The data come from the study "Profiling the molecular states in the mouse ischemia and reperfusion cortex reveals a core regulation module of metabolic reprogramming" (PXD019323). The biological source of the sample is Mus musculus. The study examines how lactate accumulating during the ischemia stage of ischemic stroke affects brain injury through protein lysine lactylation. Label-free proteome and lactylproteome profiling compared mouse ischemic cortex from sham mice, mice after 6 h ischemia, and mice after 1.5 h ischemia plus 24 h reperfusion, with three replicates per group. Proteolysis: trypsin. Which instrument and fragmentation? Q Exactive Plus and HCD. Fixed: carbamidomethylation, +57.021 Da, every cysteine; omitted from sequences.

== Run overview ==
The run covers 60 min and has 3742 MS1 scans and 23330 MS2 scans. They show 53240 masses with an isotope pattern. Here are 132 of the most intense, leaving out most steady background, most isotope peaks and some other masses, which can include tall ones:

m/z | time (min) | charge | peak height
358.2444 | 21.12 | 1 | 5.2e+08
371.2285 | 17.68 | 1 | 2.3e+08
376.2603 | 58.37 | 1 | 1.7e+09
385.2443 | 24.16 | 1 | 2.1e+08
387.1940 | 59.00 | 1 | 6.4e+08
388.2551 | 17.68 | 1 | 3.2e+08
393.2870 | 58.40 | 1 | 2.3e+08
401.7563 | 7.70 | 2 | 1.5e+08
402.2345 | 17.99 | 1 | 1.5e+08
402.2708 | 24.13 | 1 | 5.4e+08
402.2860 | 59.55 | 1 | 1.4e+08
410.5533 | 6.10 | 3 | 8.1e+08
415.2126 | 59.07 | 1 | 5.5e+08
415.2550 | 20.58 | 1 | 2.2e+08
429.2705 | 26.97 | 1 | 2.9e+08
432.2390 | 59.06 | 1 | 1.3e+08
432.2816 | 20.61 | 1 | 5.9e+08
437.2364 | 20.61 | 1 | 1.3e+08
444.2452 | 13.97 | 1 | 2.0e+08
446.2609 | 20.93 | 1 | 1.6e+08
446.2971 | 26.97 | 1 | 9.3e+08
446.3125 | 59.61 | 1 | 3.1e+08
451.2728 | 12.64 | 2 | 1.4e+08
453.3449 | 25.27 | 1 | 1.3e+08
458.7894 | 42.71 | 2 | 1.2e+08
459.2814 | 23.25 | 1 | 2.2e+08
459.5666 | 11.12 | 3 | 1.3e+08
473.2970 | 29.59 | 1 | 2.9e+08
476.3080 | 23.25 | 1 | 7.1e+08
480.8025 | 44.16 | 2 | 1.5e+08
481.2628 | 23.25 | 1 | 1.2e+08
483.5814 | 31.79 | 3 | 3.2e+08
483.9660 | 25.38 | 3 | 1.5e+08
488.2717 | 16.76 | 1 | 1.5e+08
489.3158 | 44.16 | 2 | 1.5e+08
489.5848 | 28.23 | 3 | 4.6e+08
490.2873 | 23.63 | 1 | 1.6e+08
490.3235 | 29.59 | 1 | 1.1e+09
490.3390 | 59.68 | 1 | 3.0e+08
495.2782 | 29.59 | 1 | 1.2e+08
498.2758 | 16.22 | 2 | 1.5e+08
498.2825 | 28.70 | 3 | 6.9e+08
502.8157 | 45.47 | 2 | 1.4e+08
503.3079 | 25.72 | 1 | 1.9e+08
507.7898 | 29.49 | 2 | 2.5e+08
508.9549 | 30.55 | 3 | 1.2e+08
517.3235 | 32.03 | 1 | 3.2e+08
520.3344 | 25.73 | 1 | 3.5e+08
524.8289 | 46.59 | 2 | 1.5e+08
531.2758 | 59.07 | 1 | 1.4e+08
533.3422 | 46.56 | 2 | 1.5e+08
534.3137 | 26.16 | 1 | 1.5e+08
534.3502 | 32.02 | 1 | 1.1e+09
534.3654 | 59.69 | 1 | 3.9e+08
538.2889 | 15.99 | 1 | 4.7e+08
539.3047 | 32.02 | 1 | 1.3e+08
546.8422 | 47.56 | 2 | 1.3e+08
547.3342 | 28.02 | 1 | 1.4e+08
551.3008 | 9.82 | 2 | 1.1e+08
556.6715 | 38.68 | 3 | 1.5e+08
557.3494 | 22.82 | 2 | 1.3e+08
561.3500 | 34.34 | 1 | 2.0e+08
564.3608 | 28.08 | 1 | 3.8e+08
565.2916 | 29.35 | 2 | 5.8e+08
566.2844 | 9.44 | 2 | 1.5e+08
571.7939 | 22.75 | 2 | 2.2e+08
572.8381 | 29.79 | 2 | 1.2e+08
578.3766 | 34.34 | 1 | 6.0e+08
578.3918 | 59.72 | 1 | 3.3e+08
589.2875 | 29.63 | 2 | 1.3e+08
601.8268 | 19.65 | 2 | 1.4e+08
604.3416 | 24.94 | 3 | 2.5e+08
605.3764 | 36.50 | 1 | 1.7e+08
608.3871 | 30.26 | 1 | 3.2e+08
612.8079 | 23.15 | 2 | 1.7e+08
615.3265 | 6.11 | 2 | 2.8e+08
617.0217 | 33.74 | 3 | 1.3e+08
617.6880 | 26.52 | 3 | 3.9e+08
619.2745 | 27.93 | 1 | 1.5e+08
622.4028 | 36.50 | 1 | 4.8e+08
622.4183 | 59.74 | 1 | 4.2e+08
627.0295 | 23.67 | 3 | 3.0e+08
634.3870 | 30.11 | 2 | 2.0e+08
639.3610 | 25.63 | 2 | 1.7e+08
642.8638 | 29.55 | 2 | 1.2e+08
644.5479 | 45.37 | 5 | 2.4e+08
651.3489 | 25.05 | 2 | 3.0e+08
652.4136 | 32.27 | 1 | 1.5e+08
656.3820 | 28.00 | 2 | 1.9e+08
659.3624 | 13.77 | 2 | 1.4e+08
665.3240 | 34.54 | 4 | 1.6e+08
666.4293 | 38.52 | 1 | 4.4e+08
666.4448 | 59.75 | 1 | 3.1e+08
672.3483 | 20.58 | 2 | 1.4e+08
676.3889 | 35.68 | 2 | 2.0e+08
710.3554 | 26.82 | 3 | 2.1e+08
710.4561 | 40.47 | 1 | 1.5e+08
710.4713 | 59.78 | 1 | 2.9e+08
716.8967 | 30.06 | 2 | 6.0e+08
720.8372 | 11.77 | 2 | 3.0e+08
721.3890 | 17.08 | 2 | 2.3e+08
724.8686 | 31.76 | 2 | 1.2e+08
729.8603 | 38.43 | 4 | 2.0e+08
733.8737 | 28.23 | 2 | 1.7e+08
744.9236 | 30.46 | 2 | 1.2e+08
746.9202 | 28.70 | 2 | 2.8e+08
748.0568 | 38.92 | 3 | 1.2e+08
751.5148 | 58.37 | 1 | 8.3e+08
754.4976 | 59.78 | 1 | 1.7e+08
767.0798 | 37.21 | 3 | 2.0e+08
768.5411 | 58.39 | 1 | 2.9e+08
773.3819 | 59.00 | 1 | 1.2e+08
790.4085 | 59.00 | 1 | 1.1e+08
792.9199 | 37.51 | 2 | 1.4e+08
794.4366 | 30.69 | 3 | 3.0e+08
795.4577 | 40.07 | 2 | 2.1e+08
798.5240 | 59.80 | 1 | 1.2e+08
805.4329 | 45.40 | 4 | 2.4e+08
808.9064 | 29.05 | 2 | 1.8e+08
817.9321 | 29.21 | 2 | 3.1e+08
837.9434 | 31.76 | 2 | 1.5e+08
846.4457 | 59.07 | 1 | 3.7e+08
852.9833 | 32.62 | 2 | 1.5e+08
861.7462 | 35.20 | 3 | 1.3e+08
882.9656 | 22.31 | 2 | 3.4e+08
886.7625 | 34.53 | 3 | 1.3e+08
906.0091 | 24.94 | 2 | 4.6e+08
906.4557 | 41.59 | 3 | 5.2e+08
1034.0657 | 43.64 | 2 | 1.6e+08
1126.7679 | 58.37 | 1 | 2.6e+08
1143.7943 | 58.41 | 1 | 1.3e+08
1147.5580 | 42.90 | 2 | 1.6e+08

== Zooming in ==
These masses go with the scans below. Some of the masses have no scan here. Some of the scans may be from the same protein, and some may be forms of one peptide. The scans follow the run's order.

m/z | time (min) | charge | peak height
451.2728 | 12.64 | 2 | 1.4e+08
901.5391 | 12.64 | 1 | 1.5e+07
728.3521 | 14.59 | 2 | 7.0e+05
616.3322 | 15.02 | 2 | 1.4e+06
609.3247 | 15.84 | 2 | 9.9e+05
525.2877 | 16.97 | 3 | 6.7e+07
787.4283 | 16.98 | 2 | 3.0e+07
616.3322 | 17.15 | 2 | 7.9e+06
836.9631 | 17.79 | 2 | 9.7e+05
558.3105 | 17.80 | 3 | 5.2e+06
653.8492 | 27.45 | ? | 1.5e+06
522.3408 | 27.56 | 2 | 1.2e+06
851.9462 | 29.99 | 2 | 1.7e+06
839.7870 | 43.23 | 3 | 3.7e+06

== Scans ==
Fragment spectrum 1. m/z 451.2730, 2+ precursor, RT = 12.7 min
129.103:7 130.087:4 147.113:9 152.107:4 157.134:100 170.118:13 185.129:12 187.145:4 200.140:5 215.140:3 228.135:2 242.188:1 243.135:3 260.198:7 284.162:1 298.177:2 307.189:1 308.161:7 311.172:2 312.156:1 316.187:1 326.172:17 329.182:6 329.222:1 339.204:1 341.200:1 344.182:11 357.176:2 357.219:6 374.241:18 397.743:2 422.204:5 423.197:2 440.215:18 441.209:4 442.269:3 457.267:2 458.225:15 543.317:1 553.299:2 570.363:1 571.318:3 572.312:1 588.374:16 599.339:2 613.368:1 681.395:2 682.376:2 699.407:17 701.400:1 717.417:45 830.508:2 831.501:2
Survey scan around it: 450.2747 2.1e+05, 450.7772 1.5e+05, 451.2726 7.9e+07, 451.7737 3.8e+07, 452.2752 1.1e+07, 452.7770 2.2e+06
Plausible peptides:
1. AIEK[hydroxyisobutyryl]NLK (90%)
From: Guanine nucleotide-binding protein G(o) subunit alpha (Gnao1, P18872)
Ion assignments:
147.113 y1
260.198 y2
374.241 y3
588.374 y4
717.417 y5
830.508 y6
185.129 b2
129.103 y1-H2O
130.087 y1-NH3
242.188 y2-H2O
357.219 y3-NH3
570.363 y4-H2O
699.407 y5-H2O
157.134 a2
442.269 parent-H2O++
200.140 int. NL-CO
215.140 int. IE-CO
228.135 int. NL
243.135 int. IE
316.187 int. EK[hydroxyisobutyryl]-CO
326.172 int. EK[hydroxyisobutyryl]-H2O
329.182 int. K[hydroxyisobutyryl]N
344.182 int. EK[hydroxyisobutyryl]
440.215 int. EK[hydroxyisobutyryl]N-H2O
457.267 int. IEK[hydroxyisobutyryl]
458.225 int. EK[hydroxyisobutyryl]N

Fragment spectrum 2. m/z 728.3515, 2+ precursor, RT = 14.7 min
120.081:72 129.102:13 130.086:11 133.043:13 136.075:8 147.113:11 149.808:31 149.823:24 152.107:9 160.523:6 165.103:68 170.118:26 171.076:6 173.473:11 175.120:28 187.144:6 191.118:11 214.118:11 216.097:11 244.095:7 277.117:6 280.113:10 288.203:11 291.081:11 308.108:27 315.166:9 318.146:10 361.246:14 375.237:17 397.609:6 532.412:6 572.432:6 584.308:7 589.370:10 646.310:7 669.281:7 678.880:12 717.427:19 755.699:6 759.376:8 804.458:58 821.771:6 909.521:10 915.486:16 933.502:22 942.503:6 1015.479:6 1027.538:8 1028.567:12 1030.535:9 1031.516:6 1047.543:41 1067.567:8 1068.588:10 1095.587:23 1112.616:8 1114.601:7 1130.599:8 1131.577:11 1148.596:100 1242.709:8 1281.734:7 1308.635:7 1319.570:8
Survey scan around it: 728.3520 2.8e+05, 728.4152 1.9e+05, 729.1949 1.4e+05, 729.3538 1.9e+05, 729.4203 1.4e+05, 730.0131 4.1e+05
Plausible peptides:
1. FCTNESQK[hydroxyisobutyryl]SLR (90%)
From: Phospholysine phosphohistidine inorganic pyrophosphate phosphatase (Lhpp, Q9D7I5)
Ion assignments:
175.120 y1
288.203 y2
375.237 y3
589.370 y4
717.427 y5
804.458 y6
933.502 y7
1047.543 y8
1148.596 y9
1308.635 y10
308.108 b2
915.486 y7-H2O
1130.599 y9-H2O
1131.577 y9-NH3
646.310 y10-NH3++
280.113 a2
216.097 int. TN
244.095 int. NE
120.081 imm. F
133.043 imm. C(cam)

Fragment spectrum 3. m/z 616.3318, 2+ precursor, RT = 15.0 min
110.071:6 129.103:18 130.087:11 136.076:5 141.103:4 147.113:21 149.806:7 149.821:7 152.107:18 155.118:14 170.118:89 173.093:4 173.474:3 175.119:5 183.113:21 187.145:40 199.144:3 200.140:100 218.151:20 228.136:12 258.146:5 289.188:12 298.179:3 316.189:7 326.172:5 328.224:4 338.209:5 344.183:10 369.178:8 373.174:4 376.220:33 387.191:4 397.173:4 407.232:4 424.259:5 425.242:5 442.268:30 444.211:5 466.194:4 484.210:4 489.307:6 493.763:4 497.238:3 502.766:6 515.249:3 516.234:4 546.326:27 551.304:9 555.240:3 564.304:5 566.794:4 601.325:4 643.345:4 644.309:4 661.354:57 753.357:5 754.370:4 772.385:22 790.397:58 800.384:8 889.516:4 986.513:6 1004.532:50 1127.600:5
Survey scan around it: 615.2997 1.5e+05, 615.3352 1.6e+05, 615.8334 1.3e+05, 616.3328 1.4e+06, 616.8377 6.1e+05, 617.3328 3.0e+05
Plausible peptides:
1. NLK[hydroxyisobutyryl]EDGISAAK (90%)
From: Guanine nucleotide-binding protein G(o) subunit alpha (Gnao1, P18872)
Ion assignments:
147.113 y1
218.151 y2
289.188 y3
376.220 y4
489.307 y5
546.326 y6
661.354 y7
790.397 y8
1004.532 y9
502.766 y9++
228.136 b2
442.268 b3
129.103 y1-H2O
130.087 y1-NH3
643.345 y7-H2O
772.385 y8-H2O
387.191 y8-NH3++
986.513 y9-H2O
493.763 y9-H2O++
424.259 b3-H2O
425.242 b3-NH3
200.140 a2
258.146 int. GIS
316.189 int. K[hydroxyisobutyryl]E-CO
326.172 int. K[hydroxyisobutyryl]E-H2O
328.224 int. LK[hydroxyisobutyryl]
344.183 int. K[hydroxyisobutyryl]E
373.174 int. DGIS
516.234 int. K[hydroxyisobutyryl]EDG

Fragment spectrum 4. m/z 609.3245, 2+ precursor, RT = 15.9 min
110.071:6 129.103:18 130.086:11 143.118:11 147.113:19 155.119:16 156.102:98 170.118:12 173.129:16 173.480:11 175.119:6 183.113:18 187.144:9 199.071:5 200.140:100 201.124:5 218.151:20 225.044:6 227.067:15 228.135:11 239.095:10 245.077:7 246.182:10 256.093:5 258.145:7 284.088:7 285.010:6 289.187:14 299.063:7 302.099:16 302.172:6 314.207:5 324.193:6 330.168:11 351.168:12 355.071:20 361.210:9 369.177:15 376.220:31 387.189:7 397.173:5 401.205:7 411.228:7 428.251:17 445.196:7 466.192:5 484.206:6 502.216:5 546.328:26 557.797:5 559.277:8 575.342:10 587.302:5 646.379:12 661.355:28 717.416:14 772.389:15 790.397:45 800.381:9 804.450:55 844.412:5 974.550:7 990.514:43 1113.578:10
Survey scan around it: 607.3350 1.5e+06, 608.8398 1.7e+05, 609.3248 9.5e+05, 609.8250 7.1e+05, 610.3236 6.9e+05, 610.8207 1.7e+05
Compared with scan 3, this peptide measures about 14.01 Da lighter. The peaks in common include scan 3's b2, y1, y2, y3, y4, y6, y7 and y8. Moved by the same mass: scan 3's b3 to 428.251, y9 to 990.514.
Plausible peptides:
1. NLK[Lactyl]EDGISAAK (90%)
From: Guanine nucleotide-binding protein G(o) subunit alpha (Gnao1, P18872)
Ion assignments:
147.113 y1
218.151 y2
289.187 y3
376.220 y4
546.328 y6
661.355 y7
790.397 y8
990.514 y9
228.135 b2
428.251 b3
129.103 y1-H2O
130.086 y1-NH3
201.124 y2-NH3
772.389 y8-H2O
387.189 y8-NH3++
411.228 b3-NH3
200.140 a2
227.067 int. ED-H2O
245.077 int. ED
258.145 int. GIS
284.088 int. EDG-H2O
302.099 int. EDG
302.172 int. K[Lactyl]E-CO
314.207 int. LK[Lactyl]
330.168 int. K[Lactyl]E
445.196 int. K[Lactyl]ED
502.216 int. K[Lactyl]EDG

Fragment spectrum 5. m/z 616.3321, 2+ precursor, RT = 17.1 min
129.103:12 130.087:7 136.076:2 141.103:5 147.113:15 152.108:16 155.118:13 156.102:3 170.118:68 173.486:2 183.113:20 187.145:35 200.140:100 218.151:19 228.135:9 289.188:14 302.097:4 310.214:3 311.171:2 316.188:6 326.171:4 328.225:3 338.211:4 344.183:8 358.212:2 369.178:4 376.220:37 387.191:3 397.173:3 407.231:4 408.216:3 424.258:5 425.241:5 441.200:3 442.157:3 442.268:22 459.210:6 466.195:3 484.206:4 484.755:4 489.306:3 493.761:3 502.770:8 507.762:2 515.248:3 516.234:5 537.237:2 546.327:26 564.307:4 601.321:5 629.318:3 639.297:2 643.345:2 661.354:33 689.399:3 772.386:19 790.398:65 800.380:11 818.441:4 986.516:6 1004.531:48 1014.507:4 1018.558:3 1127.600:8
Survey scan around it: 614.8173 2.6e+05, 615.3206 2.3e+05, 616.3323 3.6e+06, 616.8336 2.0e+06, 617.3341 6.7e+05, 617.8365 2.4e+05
Same precursor as scan 3, but 2 min later. Shared peaks include scan 3's y3, y4, y5, y6, y7, y8, y9 and y9++.
Plausible peptides:
1. NLK[hydroxyisobutyryl]EDGISAAK (90%)
From: Guanine nucleotide-binding protein G(o) subunit alpha (Gnao1, P18872)
Ion assignments:
147.113 y1
218.151 y2
289.188 y3
376.220 y4
489.306 y5
546.327 y6
661.354 y7
790.398 y8
1004.531 y9
502.770 y9++
228.135 b2
442.268 b3
1014.507 b9
507.762 b9++
129.103 y1-H2O
130.087 y1-NH3
358.212 y4-H2O
643.345 y7-H2O
772.386 y8-H2O
387.191 y8-NH3++
986.516 y9-H2O
493.761 y9-H2O++
424.258 b3-H2O
425.241 b3-NH3
200.140 a2
302.097 int. EDG
316.188 int. K[hydroxyisobutyryl]E-CO
326.171 int. K[hydroxyisobutyryl]E-H2O
328.225 int. LK[hydroxyisobutyryl]
344.183 int. K[hydroxyisobutyryl]E
441.200 int. K[hydroxyisobutyryl]ED-H2O
459.210 int. K[hydroxyisobutyryl]ED
516.234 int. K[hydroxyisobutyryl]EDG

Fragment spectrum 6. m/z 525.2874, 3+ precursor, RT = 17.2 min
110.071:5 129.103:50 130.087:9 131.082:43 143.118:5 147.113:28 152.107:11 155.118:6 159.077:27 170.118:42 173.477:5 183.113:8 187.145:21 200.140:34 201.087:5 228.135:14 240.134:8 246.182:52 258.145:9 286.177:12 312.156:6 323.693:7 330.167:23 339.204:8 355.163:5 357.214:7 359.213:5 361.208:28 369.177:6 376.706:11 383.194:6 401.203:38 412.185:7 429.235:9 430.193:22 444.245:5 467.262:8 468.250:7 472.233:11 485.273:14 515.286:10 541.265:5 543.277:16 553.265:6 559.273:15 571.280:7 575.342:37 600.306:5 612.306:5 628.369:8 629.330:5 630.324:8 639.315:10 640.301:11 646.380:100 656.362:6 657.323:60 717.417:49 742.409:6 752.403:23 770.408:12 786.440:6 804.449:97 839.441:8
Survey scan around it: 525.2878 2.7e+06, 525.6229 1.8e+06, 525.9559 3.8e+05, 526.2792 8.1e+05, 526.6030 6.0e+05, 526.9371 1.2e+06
Plausible peptides:
1. NLKEDGISAAK[hydroxyisobutyryl]DVK (90%)
From: Guanine nucleotide-binding protein G(o) subunit alpha (Gnao1, P18872)
Ion assignments:
147.113 y1
246.182 y2
361.208 y3
575.342 y4
646.380 y5
323.693 y5++
717.417 y6
359.213 y6++
804.449 y7
228.135 b2
485.273 b4
600.306 b5
657.323 b6
770.408 b7
129.103 y1-H2O
130.087 y1-NH3
628.369 y5-H2O
786.440 y7-H2O
339.204 b3-NH3
467.262 b4-H2O
468.250 b4-NH3
639.315 b6-H2O
640.301 b6-NH3
752.403 b7-H2O
376.706 b7-H2O++
200.140 a2
629.330 a6
742.409 a7
131.082 int. SA-CO
159.077 int. SA
240.134 int. KE-H2O
258.145 int. KE
286.177 int. AK[hydroxyisobutyryl]
330.167 int. K[hydroxyisobutyryl]D
357.214 int. AAK[hydroxyisobutyryl]
401.203 int. AK[hydroxyisobutyryl]D
429.235 int. K[hydroxyisobutyryl]DV
430.193 int. KEDG
444.245 int. SAAK[hydroxyisobutyryl]

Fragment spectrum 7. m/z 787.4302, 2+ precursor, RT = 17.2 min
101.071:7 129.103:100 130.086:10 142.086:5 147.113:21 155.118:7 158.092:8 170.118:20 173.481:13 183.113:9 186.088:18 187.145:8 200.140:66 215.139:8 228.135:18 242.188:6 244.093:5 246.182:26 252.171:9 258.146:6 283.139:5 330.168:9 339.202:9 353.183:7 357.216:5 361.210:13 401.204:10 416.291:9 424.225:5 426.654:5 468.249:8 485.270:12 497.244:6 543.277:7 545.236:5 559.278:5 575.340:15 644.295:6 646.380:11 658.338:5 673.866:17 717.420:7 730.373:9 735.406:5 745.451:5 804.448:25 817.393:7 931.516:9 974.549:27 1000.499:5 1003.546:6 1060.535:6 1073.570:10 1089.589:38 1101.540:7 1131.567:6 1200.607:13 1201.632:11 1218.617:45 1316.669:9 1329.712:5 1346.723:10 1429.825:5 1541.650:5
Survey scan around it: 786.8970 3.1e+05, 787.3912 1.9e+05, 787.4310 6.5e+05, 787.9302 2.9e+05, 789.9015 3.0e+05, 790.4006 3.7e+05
The same neutral mass as scan 6, at another charge and at about the same time. Shared peaks include scan 6's b4, y1, y2, y3, y4, y5, y6 and y7.
Plausible peptides:
1. NLKEDGISAAK[hydroxyisobutyryl]DVK (90%)
From: Guanine nucleotide-binding protein G(o) subunit alpha (Gnao1, P18872)
Ion assignments:
147.113 y1
246.182 y2
361.210 y3
575.340 y4
646.380 y5
717.420 y6
804.448 y7
974.549 y9
1089.589 y10
1218.617 y11
1346.723 y12
673.866 y12++
228.135 b2
485.270 b4
129.103 y1-H2O
130.086 y1-NH3
1200.607 y11-H2O
1329.712 y12-NH3
339.202 b3-NH3
468.249 b4-NH3
200.140 a2
242.188 int. LK
258.146 int. KE
330.168 int. K[hydroxyisobutyryl]D
357.216 int. AAK[hydroxyisobutyryl]
401.204 int. AK[hydroxyisobutyryl]D

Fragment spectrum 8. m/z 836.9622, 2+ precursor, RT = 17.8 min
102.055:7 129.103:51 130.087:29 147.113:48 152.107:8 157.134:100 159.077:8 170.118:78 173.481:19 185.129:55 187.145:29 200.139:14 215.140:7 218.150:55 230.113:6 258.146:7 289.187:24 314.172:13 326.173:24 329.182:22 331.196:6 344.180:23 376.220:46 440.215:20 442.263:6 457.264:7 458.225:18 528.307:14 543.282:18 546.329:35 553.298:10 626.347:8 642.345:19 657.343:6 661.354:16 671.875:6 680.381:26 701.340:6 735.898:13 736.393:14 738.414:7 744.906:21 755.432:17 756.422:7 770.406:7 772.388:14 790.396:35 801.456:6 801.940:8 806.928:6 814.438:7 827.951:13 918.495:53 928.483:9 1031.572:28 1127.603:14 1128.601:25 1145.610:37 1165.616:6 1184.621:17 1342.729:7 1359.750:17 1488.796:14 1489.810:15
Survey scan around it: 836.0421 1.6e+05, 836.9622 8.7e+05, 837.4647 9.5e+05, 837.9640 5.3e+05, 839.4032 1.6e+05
Compared with scan 5, this peptide measures about 441.26 Da heavier. Shared peaks include that scan's y1, y2, y3, y4, y6, y7 and y8.
Plausible peptides:
1. AIEK[hydroxyisobutyryl]NLKEDGISAAK (90%)
From: Guanine nucleotide-binding protein G(o) subunit alpha (Gnao1, P18872)
Ion assignments:
147.113 y1
218.150 y2
289.187 y3
376.220 y4
546.329 y6
661.354 y7
790.396 y8
918.495 y9
1031.572 y10
1145.610 y11
1359.750 y12
680.381 y12++
1488.796 y13
744.906 y13++
185.129 b2
314.172 b3
528.307 b4
642.345 b5
755.432 b6
442.263 b7++
1127.603 b9
1184.621 b10
129.103 y1-H2O
130.087 y1-NH3
200.139 y2-H2O
772.388 y8-H2O
1128.601 y11-NH3
1342.729 y12-NH3
735.898 y13-H2O++
736.393 y13-NH3++
157.134 a2
827.951 parent-H2O++
159.077 int. SA
230.113 int. SAA
258.146 int. KE
326.173 int. EK[hydroxyisobutyryl]-H2O
329.182 int. K[hydroxyisobutyryl]N
344.180 int. EK[hydroxyisobutyryl]
440.215 int. EK[hydroxyisobutyryl]N-H2O
457.264 int. IEK[hydroxyisobutyryl]
458.225 int. EK[hydroxyisobutyryl]N
102.055 imm. E
1489.810 y13 iso1

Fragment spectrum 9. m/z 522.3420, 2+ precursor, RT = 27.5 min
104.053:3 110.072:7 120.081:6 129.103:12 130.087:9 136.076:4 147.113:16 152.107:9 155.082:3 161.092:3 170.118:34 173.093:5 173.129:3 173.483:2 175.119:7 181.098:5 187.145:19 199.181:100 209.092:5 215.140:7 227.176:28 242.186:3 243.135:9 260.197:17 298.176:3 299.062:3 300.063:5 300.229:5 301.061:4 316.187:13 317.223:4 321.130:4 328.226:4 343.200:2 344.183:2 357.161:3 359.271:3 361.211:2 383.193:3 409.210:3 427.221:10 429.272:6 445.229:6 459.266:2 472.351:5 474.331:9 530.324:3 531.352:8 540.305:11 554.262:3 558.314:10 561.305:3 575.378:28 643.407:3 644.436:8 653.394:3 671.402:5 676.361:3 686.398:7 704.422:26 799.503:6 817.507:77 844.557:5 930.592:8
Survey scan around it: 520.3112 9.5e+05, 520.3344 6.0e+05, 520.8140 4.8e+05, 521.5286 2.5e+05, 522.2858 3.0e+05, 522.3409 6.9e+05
Plausible peptides:
1. LILETK[hydroxyisobutyryl]IK (90%)
From: Protein FAM81A (Fam81a, Q3UXZ6)
Ion assignments:
147.113 y1
260.197 y2
474.331 y3
575.378 y4
704.422 y5
817.507 y6
930.592 y7
227.176 b2
129.103 y1-H2O
130.087 y1-NH3
242.186 y2-H2O
799.503 y6-H2O
199.181 a2
215.140 int. LE-CO
243.135 int. LE
298.176 int. TK[hydroxyisobutyryl]-H2O
300.229 int. K[hydroxyisobutyryl]I-CO
316.187 int. TK[hydroxyisobutyryl]
328.226 int. K[hydroxyisobutyryl]I
344.183 int. LET
427.221 int. ETK[hydroxyisobutyryl]-H2O
429.272 int. TK[hydroxyisobutyryl]I
445.229 int. ETK[hydroxyisobutyryl]
558.314 int. LETK[hydroxyisobutyryl]

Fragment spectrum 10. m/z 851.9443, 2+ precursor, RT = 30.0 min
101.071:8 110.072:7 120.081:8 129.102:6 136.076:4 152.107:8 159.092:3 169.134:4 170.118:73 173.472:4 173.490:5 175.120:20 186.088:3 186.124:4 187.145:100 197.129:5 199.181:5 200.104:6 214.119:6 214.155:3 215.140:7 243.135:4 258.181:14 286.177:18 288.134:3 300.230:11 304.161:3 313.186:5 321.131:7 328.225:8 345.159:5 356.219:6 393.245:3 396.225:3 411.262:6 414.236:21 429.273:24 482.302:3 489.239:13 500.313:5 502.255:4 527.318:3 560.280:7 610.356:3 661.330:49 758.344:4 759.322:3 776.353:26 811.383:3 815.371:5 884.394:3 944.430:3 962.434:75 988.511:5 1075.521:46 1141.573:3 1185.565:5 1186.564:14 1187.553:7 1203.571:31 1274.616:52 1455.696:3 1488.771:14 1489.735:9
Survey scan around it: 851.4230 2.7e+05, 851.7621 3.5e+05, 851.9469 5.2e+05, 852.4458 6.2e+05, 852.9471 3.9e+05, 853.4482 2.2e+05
Plausible peptides:
1. TIK[hydroxyisobutyryl]AQIWDTAGQER (90%)
From: Ras-related protein Rab-11B (Rab11b, P46638) (or a close relative)
Ion assignments:
175.120 y1
304.161 y2
489.239 y4
560.280 y5
661.330 y6
776.353 y7
962.434 y8
1075.521 y9
1203.571 y10
1274.616 y11
215.140 b2
429.273 b3
500.313 b4
758.344 y7-H2O
759.322 y7-NH3
944.430 y8-H2O
1185.565 y10-H2O
1186.564 y10-NH3
197.129 b2-H2O
411.262 b3-H2O
482.302 b4-H2O
610.356 b5-H2O
187.145 a2
186.088 int. GQ
200.104 int. AQ
258.181 int. K[hydroxyisobutyryl]A-CO
286.177 int. K[hydroxyisobutyryl]A
300.230 int. IK[hydroxyisobutyryl]-CO
313.186 int. AQI
328.225 int. IK[hydroxyisobutyryl]
414.236 int. K[hydroxyisobutyryl]AQ
527.318 int. IK[hydroxyisobutyryl]AQ
101.071 imm. Q
159.092 imm. W

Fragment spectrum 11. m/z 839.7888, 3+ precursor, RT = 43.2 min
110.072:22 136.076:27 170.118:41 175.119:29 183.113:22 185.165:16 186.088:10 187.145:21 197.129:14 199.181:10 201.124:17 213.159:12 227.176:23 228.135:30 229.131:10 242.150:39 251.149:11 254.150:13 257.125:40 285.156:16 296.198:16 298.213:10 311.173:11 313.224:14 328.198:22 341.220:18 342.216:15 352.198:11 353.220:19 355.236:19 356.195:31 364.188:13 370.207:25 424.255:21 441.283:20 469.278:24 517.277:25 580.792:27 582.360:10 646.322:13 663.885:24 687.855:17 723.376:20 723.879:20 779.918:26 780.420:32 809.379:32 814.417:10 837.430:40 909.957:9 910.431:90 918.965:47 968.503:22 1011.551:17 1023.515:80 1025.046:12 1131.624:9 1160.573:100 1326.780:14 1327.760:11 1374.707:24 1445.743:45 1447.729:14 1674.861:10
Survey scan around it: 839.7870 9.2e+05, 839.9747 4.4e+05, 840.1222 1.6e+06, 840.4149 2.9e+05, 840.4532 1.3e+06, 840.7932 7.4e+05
Plausible peptides:
1. GAVGALLVYDIAK[hydroxyisobutyryl]HLTYENVER (90%)
From: Ras-related protein Rab-11B (Rab11b, P46638) (or a close relative)
Ion assignments:
175.119 y1
517.277 y4
646.322 y5
809.379 y6
910.431 y7
1023.515 y8
1160.573 y9
580.792 y9++
1374.707 y10
687.855 y10++
1445.743 y11
723.376 y11++
779.918 y12++
837.430 y13++
918.965 y14++
968.503 y15++
1025.046 y16++
228.135 b3
285.156 b4
356.195 b5
469.278 b6
582.360 b7
909.957 y14-H2O++
328.198 a5
441.283 a6
185.165 int. LV-CO
199.181 int. LL-CO
213.159 int. LV
227.176 int. LL
242.150 int. GAL
251.149 int. HL
298.213 int. ALL
341.220 int. VGAL
352.198 int. K[hydroxyisobutyryl]H
355.236 int. GALL
110.072 imm. H
136.076 imm. Y
723.879 y11++ iso1
780.420 y12++ iso1

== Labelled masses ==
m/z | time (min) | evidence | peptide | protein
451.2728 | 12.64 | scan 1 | AIEK[hydroxyisobutyryl]NLK | Gnao1
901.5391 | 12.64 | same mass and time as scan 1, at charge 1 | AIEK[hydroxyisobutyryl]NLK | Gnao1
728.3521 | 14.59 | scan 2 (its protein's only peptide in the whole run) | FCTNESQK[hydroxyisobutyryl]SLR | Lhpp (rests on one peptide)
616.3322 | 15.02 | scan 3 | NLK[hydroxyisobutyryl]EDGISAAK | Gnao1
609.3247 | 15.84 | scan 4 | NLK[Lactyl]EDGISAAK | Gnao1
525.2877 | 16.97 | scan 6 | NLKEDGISAAK[hydroxyisobutyryl]DVK | Gnao1
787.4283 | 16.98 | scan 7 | NLKEDGISAAK[hydroxyisobutyryl]DVK | Gnao1
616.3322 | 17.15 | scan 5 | NLK[hydroxyisobutyryl]EDGISAAK | Gnao1
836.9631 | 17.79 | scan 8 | AIEK[hydroxyisobutyryl]NLKEDGISAAK | Gnao1
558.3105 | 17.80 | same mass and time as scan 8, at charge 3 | AIEK[hydroxyisobutyryl]NLKEDGISAAK | Gnao1
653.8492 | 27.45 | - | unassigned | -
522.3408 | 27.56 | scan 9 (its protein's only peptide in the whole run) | LILETK[hydroxyisobutyryl]IK | Fam81a (rests on one peptide)
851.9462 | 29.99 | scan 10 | TIK[hydroxyisobutyryl]AQIWDTAGQER | Rab11b (or a close relative)
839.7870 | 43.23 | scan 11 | GAVGALLVYDIAK[hydroxyisobutyryl]HLTYENVER | Rab11b (or a close relative)

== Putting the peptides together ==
- Scans 1, 3, 4, 5, 6, 7 and 8: 4 peptides of Guanine nucleotide-binding protein G(o) subunit alpha (Gnao1, P18872). These scans cover residues 18-35 of its 354 residues.
- Scans 10 and 11: 2 peptides of Ras-related protein Rab-11B (Rab11b, P46638). These scans cover residues 59-72 and 83-104 of its 218 residues. Each could also come from a close relative.